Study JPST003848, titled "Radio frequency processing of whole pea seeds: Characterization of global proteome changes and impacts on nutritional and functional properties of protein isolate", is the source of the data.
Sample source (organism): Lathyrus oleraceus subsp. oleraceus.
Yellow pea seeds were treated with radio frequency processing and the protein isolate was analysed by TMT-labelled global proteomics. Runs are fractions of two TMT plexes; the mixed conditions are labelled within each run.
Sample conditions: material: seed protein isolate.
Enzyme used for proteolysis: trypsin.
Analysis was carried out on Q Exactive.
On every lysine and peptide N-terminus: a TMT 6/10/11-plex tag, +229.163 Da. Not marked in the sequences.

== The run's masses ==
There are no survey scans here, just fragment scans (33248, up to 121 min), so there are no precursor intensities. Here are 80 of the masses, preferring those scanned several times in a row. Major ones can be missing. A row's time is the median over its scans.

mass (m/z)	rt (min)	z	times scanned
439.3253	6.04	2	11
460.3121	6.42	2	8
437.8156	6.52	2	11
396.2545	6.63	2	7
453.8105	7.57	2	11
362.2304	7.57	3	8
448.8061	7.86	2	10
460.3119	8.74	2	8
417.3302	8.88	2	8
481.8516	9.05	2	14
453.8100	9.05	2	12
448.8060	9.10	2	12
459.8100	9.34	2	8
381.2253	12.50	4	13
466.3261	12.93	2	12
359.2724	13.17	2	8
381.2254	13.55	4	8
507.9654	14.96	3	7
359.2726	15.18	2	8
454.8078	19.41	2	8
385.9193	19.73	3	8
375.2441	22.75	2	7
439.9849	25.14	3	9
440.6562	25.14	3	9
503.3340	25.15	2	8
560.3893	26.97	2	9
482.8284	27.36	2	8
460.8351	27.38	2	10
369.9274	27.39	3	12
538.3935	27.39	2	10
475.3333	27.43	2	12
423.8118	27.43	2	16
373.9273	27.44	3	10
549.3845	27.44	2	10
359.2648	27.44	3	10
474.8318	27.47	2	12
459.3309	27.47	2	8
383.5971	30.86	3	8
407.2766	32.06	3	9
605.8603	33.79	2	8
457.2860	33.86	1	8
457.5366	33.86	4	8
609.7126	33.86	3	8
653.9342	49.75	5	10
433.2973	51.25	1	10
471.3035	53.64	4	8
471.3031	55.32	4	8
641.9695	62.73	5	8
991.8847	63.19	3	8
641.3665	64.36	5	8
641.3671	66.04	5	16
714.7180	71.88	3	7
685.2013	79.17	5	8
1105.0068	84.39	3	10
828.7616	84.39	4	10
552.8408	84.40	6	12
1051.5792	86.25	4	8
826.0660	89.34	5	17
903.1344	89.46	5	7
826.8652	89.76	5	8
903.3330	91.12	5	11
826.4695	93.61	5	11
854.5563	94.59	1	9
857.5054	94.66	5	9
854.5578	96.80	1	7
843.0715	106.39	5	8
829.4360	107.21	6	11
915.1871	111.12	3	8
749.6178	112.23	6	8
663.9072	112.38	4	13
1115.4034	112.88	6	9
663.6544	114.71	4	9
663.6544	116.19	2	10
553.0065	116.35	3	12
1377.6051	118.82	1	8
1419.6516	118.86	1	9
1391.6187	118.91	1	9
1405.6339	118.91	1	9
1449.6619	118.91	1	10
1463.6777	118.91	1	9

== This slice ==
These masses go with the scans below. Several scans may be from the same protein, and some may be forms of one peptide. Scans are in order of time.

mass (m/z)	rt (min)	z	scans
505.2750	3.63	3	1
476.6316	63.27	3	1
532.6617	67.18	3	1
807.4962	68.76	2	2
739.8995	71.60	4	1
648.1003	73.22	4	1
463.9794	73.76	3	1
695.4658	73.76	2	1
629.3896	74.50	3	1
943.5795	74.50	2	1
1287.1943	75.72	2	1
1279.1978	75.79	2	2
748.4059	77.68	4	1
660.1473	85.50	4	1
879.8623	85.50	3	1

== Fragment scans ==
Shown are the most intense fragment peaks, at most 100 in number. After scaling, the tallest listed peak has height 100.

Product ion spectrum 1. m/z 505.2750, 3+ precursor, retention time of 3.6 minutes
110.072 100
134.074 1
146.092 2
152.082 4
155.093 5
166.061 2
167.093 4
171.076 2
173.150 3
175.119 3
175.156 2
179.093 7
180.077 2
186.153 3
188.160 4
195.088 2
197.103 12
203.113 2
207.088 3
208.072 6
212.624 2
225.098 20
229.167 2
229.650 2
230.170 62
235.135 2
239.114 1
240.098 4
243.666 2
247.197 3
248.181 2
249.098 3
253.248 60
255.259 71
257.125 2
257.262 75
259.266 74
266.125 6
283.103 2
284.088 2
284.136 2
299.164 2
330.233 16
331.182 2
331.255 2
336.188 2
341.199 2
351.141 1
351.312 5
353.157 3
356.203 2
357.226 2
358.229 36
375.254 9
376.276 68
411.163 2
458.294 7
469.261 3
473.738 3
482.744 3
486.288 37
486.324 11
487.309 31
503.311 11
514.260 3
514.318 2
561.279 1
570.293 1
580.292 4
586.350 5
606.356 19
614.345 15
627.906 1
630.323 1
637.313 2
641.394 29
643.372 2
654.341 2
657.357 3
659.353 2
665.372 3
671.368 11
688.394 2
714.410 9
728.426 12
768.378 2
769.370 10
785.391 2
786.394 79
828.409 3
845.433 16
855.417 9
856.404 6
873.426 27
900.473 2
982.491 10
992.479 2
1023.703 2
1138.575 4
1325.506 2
Assigned peaks:
mz,ion
376.276,y1
641.394,y3
728.426,y4
900.473,y6
358.229,b1
486.288,b2
614.345,b3
671.368,b4
786.394,b5
873.426,b6
486.324,y2-H2O
487.309,y2-NH3
356.203,y4-NH3^2
1138.575,y8-H2O
469.261,b2-NH3
654.341,b4-NH3
768.378,b5-H2O
769.370,b5-NH3
855.417,b6-H2O
856.404,b6-NH3
992.479,b7-H2O
330.233,a1
458.294,a2
586.350,a3
643.372,a4
845.433,a6
197.103,internal SH-CO
207.088,internal SH-H2O
225.098,internal SH
257.125,internal QQ
266.125,internal HQ
353.157,internal SHQ
110.072,Imm-H
230.170,intact tag
Top candidate: QQQGDSHQK
P(correct): 0.99

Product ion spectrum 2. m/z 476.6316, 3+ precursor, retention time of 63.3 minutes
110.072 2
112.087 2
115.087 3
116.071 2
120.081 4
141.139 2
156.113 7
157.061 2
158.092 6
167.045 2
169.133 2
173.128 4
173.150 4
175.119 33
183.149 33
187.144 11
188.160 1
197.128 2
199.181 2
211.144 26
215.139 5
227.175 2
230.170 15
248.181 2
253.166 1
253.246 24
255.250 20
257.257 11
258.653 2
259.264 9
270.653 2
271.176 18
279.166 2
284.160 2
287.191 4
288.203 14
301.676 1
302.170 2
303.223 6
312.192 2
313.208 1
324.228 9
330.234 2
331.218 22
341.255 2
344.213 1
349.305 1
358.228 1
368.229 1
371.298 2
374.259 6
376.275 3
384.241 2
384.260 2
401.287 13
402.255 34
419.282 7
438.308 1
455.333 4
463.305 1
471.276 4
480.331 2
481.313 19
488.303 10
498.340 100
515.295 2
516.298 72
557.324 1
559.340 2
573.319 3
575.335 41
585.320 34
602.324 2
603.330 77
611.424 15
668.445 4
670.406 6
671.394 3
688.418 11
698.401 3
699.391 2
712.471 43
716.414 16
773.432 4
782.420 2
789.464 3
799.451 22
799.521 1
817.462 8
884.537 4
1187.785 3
Assigned peaks: none
Top candidate: unassigned

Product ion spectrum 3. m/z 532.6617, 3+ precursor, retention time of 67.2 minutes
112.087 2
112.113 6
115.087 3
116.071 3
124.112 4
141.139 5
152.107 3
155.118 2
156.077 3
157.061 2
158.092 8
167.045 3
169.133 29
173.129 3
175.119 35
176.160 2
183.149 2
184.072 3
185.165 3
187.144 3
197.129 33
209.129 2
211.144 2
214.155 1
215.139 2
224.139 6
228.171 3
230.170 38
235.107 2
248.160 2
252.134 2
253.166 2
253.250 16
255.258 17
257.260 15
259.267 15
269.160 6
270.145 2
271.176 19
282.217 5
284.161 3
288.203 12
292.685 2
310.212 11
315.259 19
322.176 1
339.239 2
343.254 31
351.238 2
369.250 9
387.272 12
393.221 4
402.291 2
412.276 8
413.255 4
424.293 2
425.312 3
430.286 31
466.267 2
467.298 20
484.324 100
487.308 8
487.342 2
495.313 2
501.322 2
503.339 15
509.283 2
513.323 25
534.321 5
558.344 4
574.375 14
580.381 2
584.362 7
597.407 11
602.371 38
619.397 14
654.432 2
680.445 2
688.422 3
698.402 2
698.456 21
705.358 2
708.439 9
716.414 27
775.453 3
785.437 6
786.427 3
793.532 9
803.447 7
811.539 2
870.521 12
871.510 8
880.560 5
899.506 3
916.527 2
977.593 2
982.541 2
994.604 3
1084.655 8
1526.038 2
Assigned peaks: none
Top candidate: unknown

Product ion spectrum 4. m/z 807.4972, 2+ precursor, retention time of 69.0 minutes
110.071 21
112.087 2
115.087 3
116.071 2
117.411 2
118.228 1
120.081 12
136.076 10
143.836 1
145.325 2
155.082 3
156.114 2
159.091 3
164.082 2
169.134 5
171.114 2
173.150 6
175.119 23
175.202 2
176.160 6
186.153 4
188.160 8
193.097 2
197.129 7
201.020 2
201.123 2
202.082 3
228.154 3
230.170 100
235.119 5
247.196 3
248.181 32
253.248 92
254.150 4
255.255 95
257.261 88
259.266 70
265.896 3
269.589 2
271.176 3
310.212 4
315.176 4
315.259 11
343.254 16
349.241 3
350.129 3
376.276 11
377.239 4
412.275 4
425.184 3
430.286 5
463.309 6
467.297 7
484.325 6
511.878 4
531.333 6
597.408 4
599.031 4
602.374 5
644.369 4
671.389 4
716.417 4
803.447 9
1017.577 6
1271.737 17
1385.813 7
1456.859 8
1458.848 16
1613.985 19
Assigned peaks:
mz,ion
175.119,y1
484.325,y4
597.408,y5
1271.737,y12
343.254,b1
430.286,b2
531.333,b3
602.374,b4
716.417,b5
803.447,b6
1017.577,b8
271.176,y2-NH3
467.297,y4-NH3
412.275,b2-H2O
315.259,a1
1613.985,parent
112.087,Imm-R-NH3
230.170,intact tag
Top candidate: ISTANSLTLPVLR
P(correct): 0.90

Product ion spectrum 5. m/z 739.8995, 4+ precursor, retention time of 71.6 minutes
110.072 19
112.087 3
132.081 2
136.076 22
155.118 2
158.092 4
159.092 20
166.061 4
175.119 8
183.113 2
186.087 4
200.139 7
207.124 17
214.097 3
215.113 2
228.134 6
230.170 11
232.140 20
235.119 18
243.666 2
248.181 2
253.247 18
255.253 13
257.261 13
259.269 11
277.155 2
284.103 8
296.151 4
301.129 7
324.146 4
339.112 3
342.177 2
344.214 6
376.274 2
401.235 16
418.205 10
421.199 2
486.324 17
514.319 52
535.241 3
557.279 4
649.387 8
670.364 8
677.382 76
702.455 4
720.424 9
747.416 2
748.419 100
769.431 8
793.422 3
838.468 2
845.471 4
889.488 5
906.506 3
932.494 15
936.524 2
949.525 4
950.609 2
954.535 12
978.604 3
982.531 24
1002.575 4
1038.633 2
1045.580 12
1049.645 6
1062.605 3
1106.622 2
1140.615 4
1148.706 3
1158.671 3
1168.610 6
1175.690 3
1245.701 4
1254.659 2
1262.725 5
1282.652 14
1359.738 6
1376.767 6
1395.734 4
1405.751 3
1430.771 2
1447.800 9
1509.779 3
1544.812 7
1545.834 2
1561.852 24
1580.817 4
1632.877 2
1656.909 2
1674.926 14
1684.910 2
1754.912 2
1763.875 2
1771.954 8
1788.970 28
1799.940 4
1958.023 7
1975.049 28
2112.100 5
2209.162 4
Assigned peaks:
mz,ion
175.119,y1
232.140,y2
418.205,y4
949.525,y8
1062.605,y9
1175.690,y10
1262.725,y11
1376.767,y12
1447.800,y13
1561.852,y14
1674.926,y15
1788.970,y16
1975.049,y17
2112.100,y18
2209.162,y19
344.214,b1
401.235,b2
514.319,b3
677.382,b4
748.419,b5
845.471,b6
982.531,b7
1168.610,b8
1282.652,b9
1395.734,b10
1509.779,b11
1580.817,b12
158.092,y1-NH3
215.113,y2-NH3
557.279,y5-NH3
670.364,y6-NH3
769.431,y7-NH3
932.494,y8-NH3
1045.580,y9-NH3
1158.671,y10-NH3
1245.701,y11-NH3
1359.738,y12-NH3
1430.771,y13-NH3
1544.812,y14-NH3
1656.909,y15-H2O
1771.954,y16-NH3
1958.023,y17-NH3
1763.875,b14-H2O
486.324,a3
649.387,a4
720.424,a5
954.535,a7
1140.615,a8
1254.659,a9
186.087,internal NA
200.139,internal NI-CO
207.124,internal PH-CO
228.134,internal NI
235.119,internal PH
277.155,internal IY
296.151,internal HW-CO
301.129,internal WN
324.146,internal HW
342.177,internal NIN
421.199,internal PHW
535.241,internal PHWN
110.072,Imm-H
112.087,Imm-R-NH3
136.076,Imm-Y
159.092,Imm-W
230.170,intact tag
Top candidate: NGIYAPHWNINANSLLYVIRGEGR
P(correct): 0.99

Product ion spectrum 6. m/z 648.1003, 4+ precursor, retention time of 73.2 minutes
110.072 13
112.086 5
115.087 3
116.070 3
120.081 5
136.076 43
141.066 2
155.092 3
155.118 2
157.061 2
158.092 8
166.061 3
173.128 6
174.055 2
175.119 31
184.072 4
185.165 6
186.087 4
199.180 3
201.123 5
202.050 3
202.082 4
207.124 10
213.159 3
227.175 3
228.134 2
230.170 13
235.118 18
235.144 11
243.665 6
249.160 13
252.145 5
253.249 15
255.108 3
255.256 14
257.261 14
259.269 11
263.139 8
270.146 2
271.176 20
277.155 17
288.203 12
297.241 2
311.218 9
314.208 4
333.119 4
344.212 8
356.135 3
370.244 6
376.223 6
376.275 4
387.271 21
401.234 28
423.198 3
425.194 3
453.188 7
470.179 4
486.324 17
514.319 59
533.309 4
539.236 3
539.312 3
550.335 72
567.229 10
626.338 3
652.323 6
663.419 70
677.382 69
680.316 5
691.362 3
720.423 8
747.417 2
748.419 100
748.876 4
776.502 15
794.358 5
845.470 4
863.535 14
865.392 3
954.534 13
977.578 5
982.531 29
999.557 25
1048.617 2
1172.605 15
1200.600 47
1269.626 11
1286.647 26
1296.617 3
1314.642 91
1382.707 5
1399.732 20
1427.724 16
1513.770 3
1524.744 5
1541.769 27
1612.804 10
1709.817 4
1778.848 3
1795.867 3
Relative to scan 5, this peptide measures about 367.20 Da lighter. Shared peaks include that scan's b1, b2, b3, b4, b5, b6, b7 and y1.
Assigned peaks:
mz,ion
175.119,y1
288.203,y2
387.271,y3
550.335,y4
663.419,y5
776.502,y6
863.535,y7
977.578,y8
1048.617,y9
344.212,b1
401.234,b2
514.319,b3
677.382,b4
748.419,b5
845.470,b6
982.531,b7
1200.600,b8
1314.642,b9
1427.724,b10
1541.769,b11
1612.804,b12
158.092,y1-NH3
271.176,y2-NH3
370.244,y3-NH3
533.309,y4-NH3
1524.744,b11-NH3
1709.817,b13-NH3
1795.867,b14-H2O
486.324,a3
720.423,a5
954.534,a7
1172.605,a8
1286.647,a9
1399.732,a10
1513.770,a11
173.128,internal SL-CO
184.072,internal NS-H2O
185.165,internal VI-CO
186.087,internal NA
199.180,internal LL-CO
201.123,internal SL
202.082,internal NS
207.124,internal PH-CO
213.159,internal VI
227.175,internal LL
228.134,internal NI
235.118,internal PH
235.144,internal YV-CO
249.160,internal IY-CO
263.139,internal YV
277.155,internal IY
314.208,internal SLL
333.119,internal W(diox)N
356.135,internal HW(diox)
376.223,internal LYV
453.188,internal PHW(diox)
470.179,internal HW(diox)N
567.229,internal PHW(diox)N
680.316,internal PHW(diox)NI
794.358,internal PHW(diox)NIN
110.072,Imm-H
112.086,Imm-R-NH3
136.076,Imm-Y
230.170,intact tag
Top candidate: NGIYAPHW(diox)NINANSLLYVIR
P(correct): 0.90

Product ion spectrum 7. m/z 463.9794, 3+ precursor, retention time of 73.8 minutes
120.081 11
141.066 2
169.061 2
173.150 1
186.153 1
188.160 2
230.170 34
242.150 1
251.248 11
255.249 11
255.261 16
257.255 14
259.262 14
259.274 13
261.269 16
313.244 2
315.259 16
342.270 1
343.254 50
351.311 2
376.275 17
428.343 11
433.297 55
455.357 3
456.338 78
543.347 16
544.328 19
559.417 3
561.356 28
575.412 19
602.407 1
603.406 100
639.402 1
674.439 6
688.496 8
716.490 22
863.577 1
Assigned peaks:
mz,ion
376.275,y1
433.297,y2
561.356,y3
674.439,y4
343.254,b1
456.338,b2
603.406,b3
716.490,b4
543.347,y3-H2O
544.328,y3-NH3
315.259,a1
428.343,a2
575.412,a3
688.496,a4
242.150,internal IQ
120.081,Imm-F
230.170,intact tag
Top candidate: LIFIIQGK
P(correct): 0.99

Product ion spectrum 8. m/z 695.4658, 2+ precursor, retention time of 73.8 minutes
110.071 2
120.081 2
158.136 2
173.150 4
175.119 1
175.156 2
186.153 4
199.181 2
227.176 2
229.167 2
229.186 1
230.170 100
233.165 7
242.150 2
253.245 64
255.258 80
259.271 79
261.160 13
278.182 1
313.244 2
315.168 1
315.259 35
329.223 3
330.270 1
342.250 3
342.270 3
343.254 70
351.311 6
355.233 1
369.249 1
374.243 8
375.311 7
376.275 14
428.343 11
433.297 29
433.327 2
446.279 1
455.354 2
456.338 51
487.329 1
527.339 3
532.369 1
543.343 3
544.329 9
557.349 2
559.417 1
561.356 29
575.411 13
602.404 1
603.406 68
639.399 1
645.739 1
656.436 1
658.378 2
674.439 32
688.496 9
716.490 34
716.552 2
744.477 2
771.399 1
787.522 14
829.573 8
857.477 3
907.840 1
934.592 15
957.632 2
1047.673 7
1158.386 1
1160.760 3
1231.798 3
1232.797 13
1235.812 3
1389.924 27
Same neutral mass as scan 7, at another charge and at about the same time. The peaks in common include that scan's b1, b2, b3, b4, y1, y2, y3 and y4.
Assigned peaks:
mz,ion
376.275,y1
433.297,y2
561.356,y3
674.439,y4
787.522,y5
934.592,y6
1047.673,y7
343.254,b1
456.338,b2
603.406,b3
716.490,b4
829.573,b5
957.632,b6
543.343,y3-H2O
544.329,y3-NH3
315.259,a1
428.343,a2
575.411,a3
688.496,a4
1389.924,parent
199.181,internal II-CO
227.176,internal II
233.165,internal IF-CO
242.150,internal IQ
261.160,internal IF
355.233,internal IIQ
374.243,internal IFI
487.329,internal IFII
120.081,Imm-F
230.170,intact tag
Top candidate: LIFIIQGK
P(correct): 0.99

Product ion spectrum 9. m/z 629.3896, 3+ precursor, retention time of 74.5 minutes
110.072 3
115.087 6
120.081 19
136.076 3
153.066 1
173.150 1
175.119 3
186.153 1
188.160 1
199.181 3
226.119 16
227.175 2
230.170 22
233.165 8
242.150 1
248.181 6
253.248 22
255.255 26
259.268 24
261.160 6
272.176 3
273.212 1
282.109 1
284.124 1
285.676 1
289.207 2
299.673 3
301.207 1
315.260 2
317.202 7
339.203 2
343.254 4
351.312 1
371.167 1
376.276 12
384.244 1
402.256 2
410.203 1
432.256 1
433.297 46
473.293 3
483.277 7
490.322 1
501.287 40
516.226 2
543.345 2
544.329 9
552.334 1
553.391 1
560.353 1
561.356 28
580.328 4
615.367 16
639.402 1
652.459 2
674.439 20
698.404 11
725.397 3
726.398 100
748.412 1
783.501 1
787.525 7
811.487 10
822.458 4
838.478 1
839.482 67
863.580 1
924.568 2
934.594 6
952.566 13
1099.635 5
Against scan 8, the neutral mass is about 496.23 Da heavier. Shared peaks include scan 8's y1, y2, y3, y4, y5 and y6. Moved by the same mass: scan 8's b1 to 839.482 (b6 here), b2 to 952.566 (b7 here), b3 to 1099.635 (b8 here).
Assigned peaks:
mz,ion
376.276,y1
433.297,y2
561.356,y3
674.439,y4
787.525,y5
934.594,y6
317.202,b1
501.287,b3
726.398,b5
839.482,b6
952.566,b7
1099.635,b8
543.345,y3-H2O
544.329,y3-NH3
483.277,b3-H2O
580.328,b4-H2O
822.458,b6-NH3
289.207,a1
473.293,a3
698.404,a5
811.487,a6
924.568,a7
199.181,internal LI-CO
226.119,internal PQ
227.175,internal LI
233.165,internal IF-CO
242.150,internal QL
261.160,internal IF
339.203,internal PQL
410.203,internal PSPQ
120.081,Imm-F
230.170,intact tag
Top candidate: SPSPQLIFIIQGK
P(correct): 0.99

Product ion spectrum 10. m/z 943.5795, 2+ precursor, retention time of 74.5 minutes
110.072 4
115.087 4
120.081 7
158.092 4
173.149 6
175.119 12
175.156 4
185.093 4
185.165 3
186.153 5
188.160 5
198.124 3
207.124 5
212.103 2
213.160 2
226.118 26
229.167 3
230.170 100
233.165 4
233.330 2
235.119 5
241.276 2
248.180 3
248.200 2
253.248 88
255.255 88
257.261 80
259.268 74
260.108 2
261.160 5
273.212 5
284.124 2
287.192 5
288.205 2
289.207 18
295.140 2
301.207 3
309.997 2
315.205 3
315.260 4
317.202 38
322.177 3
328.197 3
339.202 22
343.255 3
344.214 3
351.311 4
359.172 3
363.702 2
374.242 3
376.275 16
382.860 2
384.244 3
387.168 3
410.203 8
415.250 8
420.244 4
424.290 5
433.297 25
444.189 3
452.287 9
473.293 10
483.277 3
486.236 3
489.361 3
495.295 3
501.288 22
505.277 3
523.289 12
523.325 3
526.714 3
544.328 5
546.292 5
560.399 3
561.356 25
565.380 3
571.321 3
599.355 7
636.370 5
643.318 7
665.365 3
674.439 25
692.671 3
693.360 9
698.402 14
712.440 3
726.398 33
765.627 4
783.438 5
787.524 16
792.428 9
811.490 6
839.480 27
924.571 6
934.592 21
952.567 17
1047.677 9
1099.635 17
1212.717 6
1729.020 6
The same neutral mass as scan 9, at another charge and at about the same time. The peaks in common include scan 9's b7, b8, y1, y2, y3, y4, y5 and y6.
Assigned peaks:
mz,ion
376.275,y1
433.297,y2
561.356,y3
674.439,y4
787.524,y5
934.592,y6
1047.677,y7
317.202,b1
501.288,b3
726.398,b5
839.480,b6
952.567,b7
1099.635,b8
1212.717,b9
544.328,y3-NH3
483.277,b3-H2O
289.207,a1
473.293,a3
698.402,a5
811.490,a6
924.571,a7
339.202,internal PQL
374.242,internal LIF
410.203,internal PSPQ
452.287,internal PQLI
523.289,internal PSPQL
599.355,internal PQLIF
636.370,internal PSPQLI
712.440,internal PQLIFI
120.081,Imm-F
230.170,intact tag
Top candidate: SPSPQLIFIIQGK
P(correct): 0.99

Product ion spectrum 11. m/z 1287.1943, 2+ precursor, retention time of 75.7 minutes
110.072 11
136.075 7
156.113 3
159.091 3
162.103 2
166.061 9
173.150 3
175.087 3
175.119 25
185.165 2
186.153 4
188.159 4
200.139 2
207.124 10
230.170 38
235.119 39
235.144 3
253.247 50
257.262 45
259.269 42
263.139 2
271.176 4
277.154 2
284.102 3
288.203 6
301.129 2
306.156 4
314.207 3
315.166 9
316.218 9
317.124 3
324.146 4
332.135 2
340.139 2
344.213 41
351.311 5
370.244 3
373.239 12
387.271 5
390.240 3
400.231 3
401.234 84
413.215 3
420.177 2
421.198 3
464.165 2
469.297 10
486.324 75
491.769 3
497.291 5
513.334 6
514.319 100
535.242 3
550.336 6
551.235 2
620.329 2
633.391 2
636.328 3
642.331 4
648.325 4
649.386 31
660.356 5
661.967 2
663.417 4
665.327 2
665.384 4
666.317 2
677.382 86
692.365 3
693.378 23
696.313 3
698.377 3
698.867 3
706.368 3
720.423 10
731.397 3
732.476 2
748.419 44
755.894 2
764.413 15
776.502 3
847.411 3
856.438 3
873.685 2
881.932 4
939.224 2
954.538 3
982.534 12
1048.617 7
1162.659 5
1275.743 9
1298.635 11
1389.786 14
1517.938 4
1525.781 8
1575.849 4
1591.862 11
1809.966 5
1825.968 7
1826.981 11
Compared with scan 6, this peptide measures about 16.00 Da lighter. Shared peaks include that scan's b7, y1, y2, y3, y4, y5, y6 and y9. Moved by the same mass: that scan's b11 to 1525.781.
Assigned peaks:
mz,ion
175.119,y1
288.203,y2
387.271,y3
550.336,y4
663.417,y5
776.502,y6
1048.617,y9
1162.659,y10
1275.743,y11
1389.786,y12
1591.862,y13
1825.968,y15
344.213,b1
401.234,b2
514.319,b3
677.382,b4
748.419,b5
982.534,b7
706.368,b10^2
1525.781,b11
271.176,y2-NH3
370.244,y3-NH3
497.291,b3-NH3
660.356,b4-NH3
731.397,b5-NH3
847.411,b13-NH3^2
316.218,a1
373.239,a2
486.324,a3
649.386,a4
720.423,a5
954.538,a7
207.124,internal PH-CO
235.119,internal PH
235.144,internal YV-CO
263.139,internal YV
277.154,internal IY
306.156,internal APH
314.207,internal SLL
315.166,internal NSL
317.124,internal W(ox)N
340.139,internal HW(ox)
390.240,internal LLY
413.215,internal NINA
551.235,internal PHW(ox)N
110.072,Imm-H
136.075,Imm-Y
159.091,Imm-W
230.170,intact tag
1826.981,y15+i
Top candidate: NGIYAPHW(ox)NINANSLLYVIR
P(correct): 0.75

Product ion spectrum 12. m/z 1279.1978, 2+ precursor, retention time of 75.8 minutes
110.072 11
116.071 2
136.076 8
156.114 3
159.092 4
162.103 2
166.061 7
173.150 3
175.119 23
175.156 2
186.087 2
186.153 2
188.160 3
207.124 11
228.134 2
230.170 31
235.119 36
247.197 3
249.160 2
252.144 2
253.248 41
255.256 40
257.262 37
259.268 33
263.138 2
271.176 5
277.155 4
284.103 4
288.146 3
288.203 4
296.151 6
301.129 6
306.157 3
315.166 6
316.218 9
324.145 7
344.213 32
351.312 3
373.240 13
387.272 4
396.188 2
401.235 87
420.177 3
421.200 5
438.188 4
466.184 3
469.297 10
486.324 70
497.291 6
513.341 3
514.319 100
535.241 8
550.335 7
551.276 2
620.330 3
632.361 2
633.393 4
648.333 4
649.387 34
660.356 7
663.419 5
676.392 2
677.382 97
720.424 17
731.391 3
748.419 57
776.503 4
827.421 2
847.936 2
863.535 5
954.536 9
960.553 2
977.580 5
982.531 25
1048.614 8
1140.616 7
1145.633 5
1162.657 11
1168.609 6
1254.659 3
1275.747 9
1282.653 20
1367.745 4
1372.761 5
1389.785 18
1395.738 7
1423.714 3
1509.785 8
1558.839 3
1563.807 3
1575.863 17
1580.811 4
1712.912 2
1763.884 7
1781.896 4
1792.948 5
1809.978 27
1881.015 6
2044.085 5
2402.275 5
Relative to scan 6, the neutral mass is about 31.99 Da lighter. The peaks in common include that scan's y2, y3, y4, y5, y6, y7, y8 and y9. Shifted by that mass: scan 6's b8 to 1168.609, b9 to 1282.653, b10 to 1395.738, b11 to 1509.785, b12 to 1580.811.
Assigned peaks:
mz,ion
175.119,y1
288.203,y2
387.272,y3
550.335,y4
663.419,y5
776.503,y6
863.535,y7
977.580,y8
1048.614,y9
1162.657,y10
1275.747,y11
1389.785,y12
1575.863,y13
1712.912,y14
1809.978,y15
1881.015,y16
2044.085,y17
344.213,b1
401.235,b2
514.319,b3
677.382,b4
748.419,b5
982.531,b7
1168.609,b8
1282.653,b9
1395.738,b10
1509.785,b11
1580.811,b12
847.936,b13^2
1781.896,b14
271.176,y2-NH3
960.553,y8-NH3
1145.633,y10-NH3
1372.761,y12-NH3
1558.839,y13-NH3
1792.948,y15-NH3
497.291,b3-NH3
660.356,b4-NH3
731.391,b5-NH3
1763.884,b14-H2O
316.218,a1
373.240,a2
486.324,a3
649.387,a4
720.424,a5
954.536,a7
1140.616,a8
1254.659,a9
1367.745,a10
186.087,internal NA
207.124,internal PH-CO
228.134,internal NI
235.119,internal PH
249.160,internal IY-CO
263.138,internal YV
277.155,internal IY
296.151,internal HW-CO
301.129,internal WN
306.157,internal APH
315.166,internal NSL
324.145,internal HW
421.200,internal PHW
438.188,internal HWN
535.241,internal PHWN
551.276,internal HWNI
110.072,Imm-H
136.076,Imm-Y
159.092,Imm-W
230.170,intact tag
Top candidate: NGIYAPHWNINANSLLYVIR
P(correct): 0.99

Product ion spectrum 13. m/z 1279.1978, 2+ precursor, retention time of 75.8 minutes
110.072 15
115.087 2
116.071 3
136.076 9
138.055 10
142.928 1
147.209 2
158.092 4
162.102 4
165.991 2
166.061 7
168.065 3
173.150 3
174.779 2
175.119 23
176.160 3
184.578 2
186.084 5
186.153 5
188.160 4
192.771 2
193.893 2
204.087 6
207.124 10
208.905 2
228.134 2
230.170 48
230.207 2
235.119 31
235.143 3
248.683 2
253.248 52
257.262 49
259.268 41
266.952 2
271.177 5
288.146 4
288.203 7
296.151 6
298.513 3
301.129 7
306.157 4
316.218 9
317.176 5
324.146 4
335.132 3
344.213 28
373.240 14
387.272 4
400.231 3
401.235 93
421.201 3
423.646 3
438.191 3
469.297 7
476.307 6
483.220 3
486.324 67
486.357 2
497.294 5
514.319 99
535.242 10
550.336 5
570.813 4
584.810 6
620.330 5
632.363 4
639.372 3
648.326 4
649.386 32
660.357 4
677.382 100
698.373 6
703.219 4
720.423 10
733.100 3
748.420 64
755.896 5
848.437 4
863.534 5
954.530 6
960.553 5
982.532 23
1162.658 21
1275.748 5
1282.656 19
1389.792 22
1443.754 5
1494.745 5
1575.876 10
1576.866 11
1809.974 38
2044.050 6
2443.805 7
The same precursor as scan 12 and at about the same time. The peaks in common include that scan's y3, y4, y7, y10, y11, y12, y13 and y15.
Assigned peaks:
mz,ion
175.119,y1
288.203,y2
387.272,y3
550.336,y4
863.534,y7
1162.658,y10
1275.748,y11
1389.792,y12
1575.876,y13
1809.974,y15
344.213,b1
401.235,b2
514.319,b3
677.382,b4
748.420,b5
982.532,b7
1282.656,b9
698.373,b10^2
158.092,y1-NH3
271.177,y2-NH3
960.553,y8-NH3
497.294,b3-NH3
660.357,b4-NH3
316.218,a1
373.240,a2
486.324,a3
649.386,a4
720.423,a5
954.530,a7
207.124,internal PH-CO
228.134,internal NI
235.119,internal PH
296.151,internal HW-CO
301.129,internal WN
306.157,internal APH
324.146,internal HW
421.201,internal PHW
438.191,internal HWN
535.242,internal PHWN
648.326,internal PHWNI
110.072,Imm-H
136.076,Imm-Y
230.170,intact tag
1576.866,y13+i
Top candidate: NGIYAPHWNINANSLLYVIR
P(correct): 0.99

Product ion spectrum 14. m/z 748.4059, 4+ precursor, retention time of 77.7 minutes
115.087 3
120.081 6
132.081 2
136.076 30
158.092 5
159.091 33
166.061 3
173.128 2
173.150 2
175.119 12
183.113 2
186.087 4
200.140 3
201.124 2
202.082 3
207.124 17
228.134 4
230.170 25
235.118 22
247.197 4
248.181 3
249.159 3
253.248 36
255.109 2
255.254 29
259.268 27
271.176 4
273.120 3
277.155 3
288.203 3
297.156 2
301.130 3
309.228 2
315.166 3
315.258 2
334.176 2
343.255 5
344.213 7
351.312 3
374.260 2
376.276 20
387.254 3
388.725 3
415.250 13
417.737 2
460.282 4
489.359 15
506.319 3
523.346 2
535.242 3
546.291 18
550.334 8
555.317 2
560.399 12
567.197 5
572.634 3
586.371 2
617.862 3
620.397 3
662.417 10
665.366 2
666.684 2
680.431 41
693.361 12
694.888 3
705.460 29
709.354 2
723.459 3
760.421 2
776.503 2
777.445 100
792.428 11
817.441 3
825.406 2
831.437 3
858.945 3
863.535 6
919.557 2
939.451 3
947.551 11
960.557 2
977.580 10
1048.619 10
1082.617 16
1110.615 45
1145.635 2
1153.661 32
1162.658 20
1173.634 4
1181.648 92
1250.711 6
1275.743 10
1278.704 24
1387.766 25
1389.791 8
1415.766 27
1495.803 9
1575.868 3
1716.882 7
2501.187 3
Against scan 12, the neutral mass is about 433.21 Da heavier. Recurring here: scan 12's y6, y7, y8, y9, y10, y11, y12 and y13. Moved by the same mass: scan 12's b3 to 947.551 (b6 here), b4 to 1110.615 (b7 here), b5 to 1181.648 (b8 here), b7 to 1415.766 (b10 here).
Assigned peaks:
mz,ion
175.119,y1
288.203,y2
550.334,y4
776.503,y6
863.535,y7
977.580,y8
1048.619,y9
1162.658,y10
1275.743,y11
1389.791,y12
1575.868,y13
343.255,b1
506.319,b2
662.417,b3
777.445,b4
417.737,b5^2
947.551,b6
1110.615,b7
1181.648,b8
1278.704,b9
1415.766,b10
572.634,b12^3
158.092,y1-NH3
271.176,y2-NH3
960.557,y8-NH3
1145.635,y10-NH3
760.421,b4-NH3
817.441,b5-NH3
315.258,a1
919.557,a6
1082.617,a7
1153.661,a8
1250.711,a9
1387.766,a10
173.128,internal SL-CO
183.113,internal SL-H2O
186.087,internal NA
200.140,internal NI-CO
201.124,internal SL
202.082,internal NS
207.124,internal PH-CO
228.134,internal NI
235.118,internal PH
249.159,internal IY-CO
255.109,internal ANS-H2O
273.120,internal ANS
277.155,internal IY
297.156,internal NSL-H2O
301.130,internal WN
315.166,internal NSL
334.176,internal GIY
535.242,internal PHWN
136.076,Imm-Y
159.091,Imm-W
230.170,intact tag
Top candidate: LYRN(deam)GIYAPHWNINANSLLYVIR
P(correct): 0.90

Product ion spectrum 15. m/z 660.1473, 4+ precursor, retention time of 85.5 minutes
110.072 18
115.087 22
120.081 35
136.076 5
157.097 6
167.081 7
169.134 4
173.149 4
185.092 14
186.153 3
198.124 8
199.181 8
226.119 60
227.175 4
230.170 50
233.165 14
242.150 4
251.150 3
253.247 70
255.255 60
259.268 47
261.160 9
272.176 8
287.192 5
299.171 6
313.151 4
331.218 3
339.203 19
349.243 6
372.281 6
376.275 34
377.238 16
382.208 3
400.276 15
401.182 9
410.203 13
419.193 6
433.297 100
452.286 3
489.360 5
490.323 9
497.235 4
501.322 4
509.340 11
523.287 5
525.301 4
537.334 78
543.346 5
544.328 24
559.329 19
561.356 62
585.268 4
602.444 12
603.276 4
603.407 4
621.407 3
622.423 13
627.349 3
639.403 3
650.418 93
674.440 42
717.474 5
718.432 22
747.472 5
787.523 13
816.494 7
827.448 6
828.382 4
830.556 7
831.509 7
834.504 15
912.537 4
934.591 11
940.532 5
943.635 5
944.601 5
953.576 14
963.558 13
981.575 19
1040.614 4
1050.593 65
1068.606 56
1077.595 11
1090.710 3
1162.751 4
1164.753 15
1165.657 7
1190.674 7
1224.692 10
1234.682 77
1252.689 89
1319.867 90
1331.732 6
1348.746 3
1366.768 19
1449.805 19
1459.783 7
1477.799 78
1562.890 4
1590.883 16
Against scan 9, the neutral mass is about 751.41 Da heavier. The peaks in common include scan 9's y1, y2, y3, y4, y5 and y6. Moved by the same mass: scan 9's b1 to 1068.606 (b8 here), b3 to 1252.689 (b10 here), b5 to 1477.799 (b12 here), b6 to 1590.883 (b13 here).
Assigned peaks:
mz,ion
376.275,y1
433.297,y2
561.356,y3
674.440,y4
787.523,y5
934.591,y6
287.192,b1
400.276,b2
537.334,b3
650.418,b4
747.472,b5
834.504,b6
981.575,b7
1068.606,b8
1165.657,b9
1252.689,b10
1477.799,b12
1590.883,b13
543.346,y3-H2O
544.328,y3-NH3
816.494,b6-H2O
963.558,b7-H2O
1050.593,b8-H2O
1234.682,b10-H2O
1331.732,b11-H2O
1459.783,b12-H2O
372.281,a2
509.340,a3
622.423,a4
953.576,a7
1040.614,a8
1224.692,a10
1449.805,a12
1562.890,a13
157.097,internal PS-CO
167.081,internal PS-H2O
185.092,internal PS
198.124,internal PQ-CO
199.181,internal LI-CO
226.119,internal PQ
227.175,internal LI
233.165,internal IF-CO
242.150,internal QL
251.150,internal LH
261.160,internal IF
299.171,internal IQG
313.151,internal SPQ
339.203,internal PQL
410.203,internal PSPQ
419.193,internal PSFS
452.286,internal PQLI
523.287,internal PSPQL
603.276,internal PSFSPS
110.072,Imm-H
120.081,Imm-F
230.170,intact tag
Top candidate: GLHLPSFSPSPQLIFIIQGK
P(correct): 0.99

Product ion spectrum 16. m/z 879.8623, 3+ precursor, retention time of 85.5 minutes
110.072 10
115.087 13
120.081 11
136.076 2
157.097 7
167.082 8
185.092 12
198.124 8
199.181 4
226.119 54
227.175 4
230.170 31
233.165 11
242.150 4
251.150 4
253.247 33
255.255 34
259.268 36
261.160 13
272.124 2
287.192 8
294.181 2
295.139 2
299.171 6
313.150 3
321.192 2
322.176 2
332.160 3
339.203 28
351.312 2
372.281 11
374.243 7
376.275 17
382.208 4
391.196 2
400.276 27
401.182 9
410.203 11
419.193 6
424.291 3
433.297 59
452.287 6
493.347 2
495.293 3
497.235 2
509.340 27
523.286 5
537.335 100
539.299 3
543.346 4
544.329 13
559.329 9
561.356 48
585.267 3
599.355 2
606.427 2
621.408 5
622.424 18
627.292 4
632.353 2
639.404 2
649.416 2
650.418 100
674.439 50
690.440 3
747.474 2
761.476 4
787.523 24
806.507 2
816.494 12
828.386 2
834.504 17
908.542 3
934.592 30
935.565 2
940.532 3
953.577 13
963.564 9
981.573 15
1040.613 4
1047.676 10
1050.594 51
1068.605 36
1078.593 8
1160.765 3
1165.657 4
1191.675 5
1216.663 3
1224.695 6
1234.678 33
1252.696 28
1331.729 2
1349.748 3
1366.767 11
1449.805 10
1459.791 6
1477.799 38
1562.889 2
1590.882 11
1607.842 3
Same neutral mass as scan 15, at another charge and at about the same time. Shared peaks include scan 15's b12, b13, y1, y2, y3, y4, y5 and y6.
Assigned peaks:
mz,ion
376.275,y1
433.297,y2
561.356,y3
674.439,y4
787.523,y5
934.592,y6
1047.676,y7
1160.765,y8
287.192,b1
400.276,b2
537.335,b3
650.418,b4
747.474,b5
374.243,b5^2
834.504,b6
981.573,b7
1068.605,b8
1165.657,b9
1252.696,b10
1349.748,b11
1477.799,b12
1590.882,b13
543.346,y3-H2O
544.329,y3-NH3
816.494,b6-H2O
963.564,b7-H2O
1050.594,b8-H2O
1234.678,b10-H2O
1331.729,b11-H2O
1459.791,b12-H2O
372.281,a2
509.340,a3
622.424,a4
806.507,a6
953.577,a7
1040.613,a8
1224.695,a10
1449.805,a12
1562.889,a13
157.097,internal PS-CO
167.082,internal PS-H2O
185.092,internal PS
198.124,internal PQ-CO
199.181,internal LI-CO
226.119,internal PQ
227.175,internal LI
233.165,internal IF-CO
242.150,internal QL
251.150,internal LH
261.160,internal IF
272.124,internal SPS
295.139,internal SPQ-H2O
299.171,internal IQG
313.150,internal SPQ
332.160,internal PSF
339.203,internal PQL
410.203,internal PSPQ
419.193,internal PSFS
452.287,internal PQLI
523.286,internal PSPQL
599.355,internal PQLIF
110.072,Imm-H
120.081,Imm-F
230.170,intact tag
Top candidate: GLHLPSFSPSPQLIFIIQGK
P(correct): 0.99

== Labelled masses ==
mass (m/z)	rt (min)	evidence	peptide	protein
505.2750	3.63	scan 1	QQQGDSHQK	LEGJ
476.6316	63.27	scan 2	unknown	-
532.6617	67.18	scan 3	unknown	-
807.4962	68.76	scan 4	ISTANSLTLPVLR	LEGJ
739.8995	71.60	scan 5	NGIYAPHWNINANSLLYVIRGEGR	LEGJ (or a close relative)
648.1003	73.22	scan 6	NGIYAPHW(diox)NINANSLLYVIR	LEGJ (or a close relative)
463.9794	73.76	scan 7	LIFIIQGK	LEGJ
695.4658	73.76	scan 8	LIFIIQGK	LEGJ
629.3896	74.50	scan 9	SPSPQLIFIIQGK	LEGJ
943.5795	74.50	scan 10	SPSPQLIFIIQGK	LEGJ
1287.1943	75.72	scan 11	NGIYAPHW(ox)NINANSLLYVIR (uncertain)	LEGJ (or a close relative), if the peptide is right
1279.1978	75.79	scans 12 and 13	NGIYAPHWNINANSLLYVIR	LEGJ (or a close relative)
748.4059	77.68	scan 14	LYRN(deam)GIYAPHWNINANSLLYVIR	LEGJ (or a close relative)
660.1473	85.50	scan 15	GLHLPSFSPSPQLIFIIQGK	LEGJ
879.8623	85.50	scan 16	GLHLPSFSPSPQLIFIIQGK	LEGJ

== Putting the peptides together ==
- Scans 1, 4, 5, 6, 7, 8, 9, 10, 12, 13, 14, 15 and 16: 8 peptides of Legumin J (LEGJ, P05692). These scans cover residues 80-99, 127-135, 353-365 and 376-402 of its 503 residues. 3 of the peptides could also come from a close relative. Scan 11 may belong here too.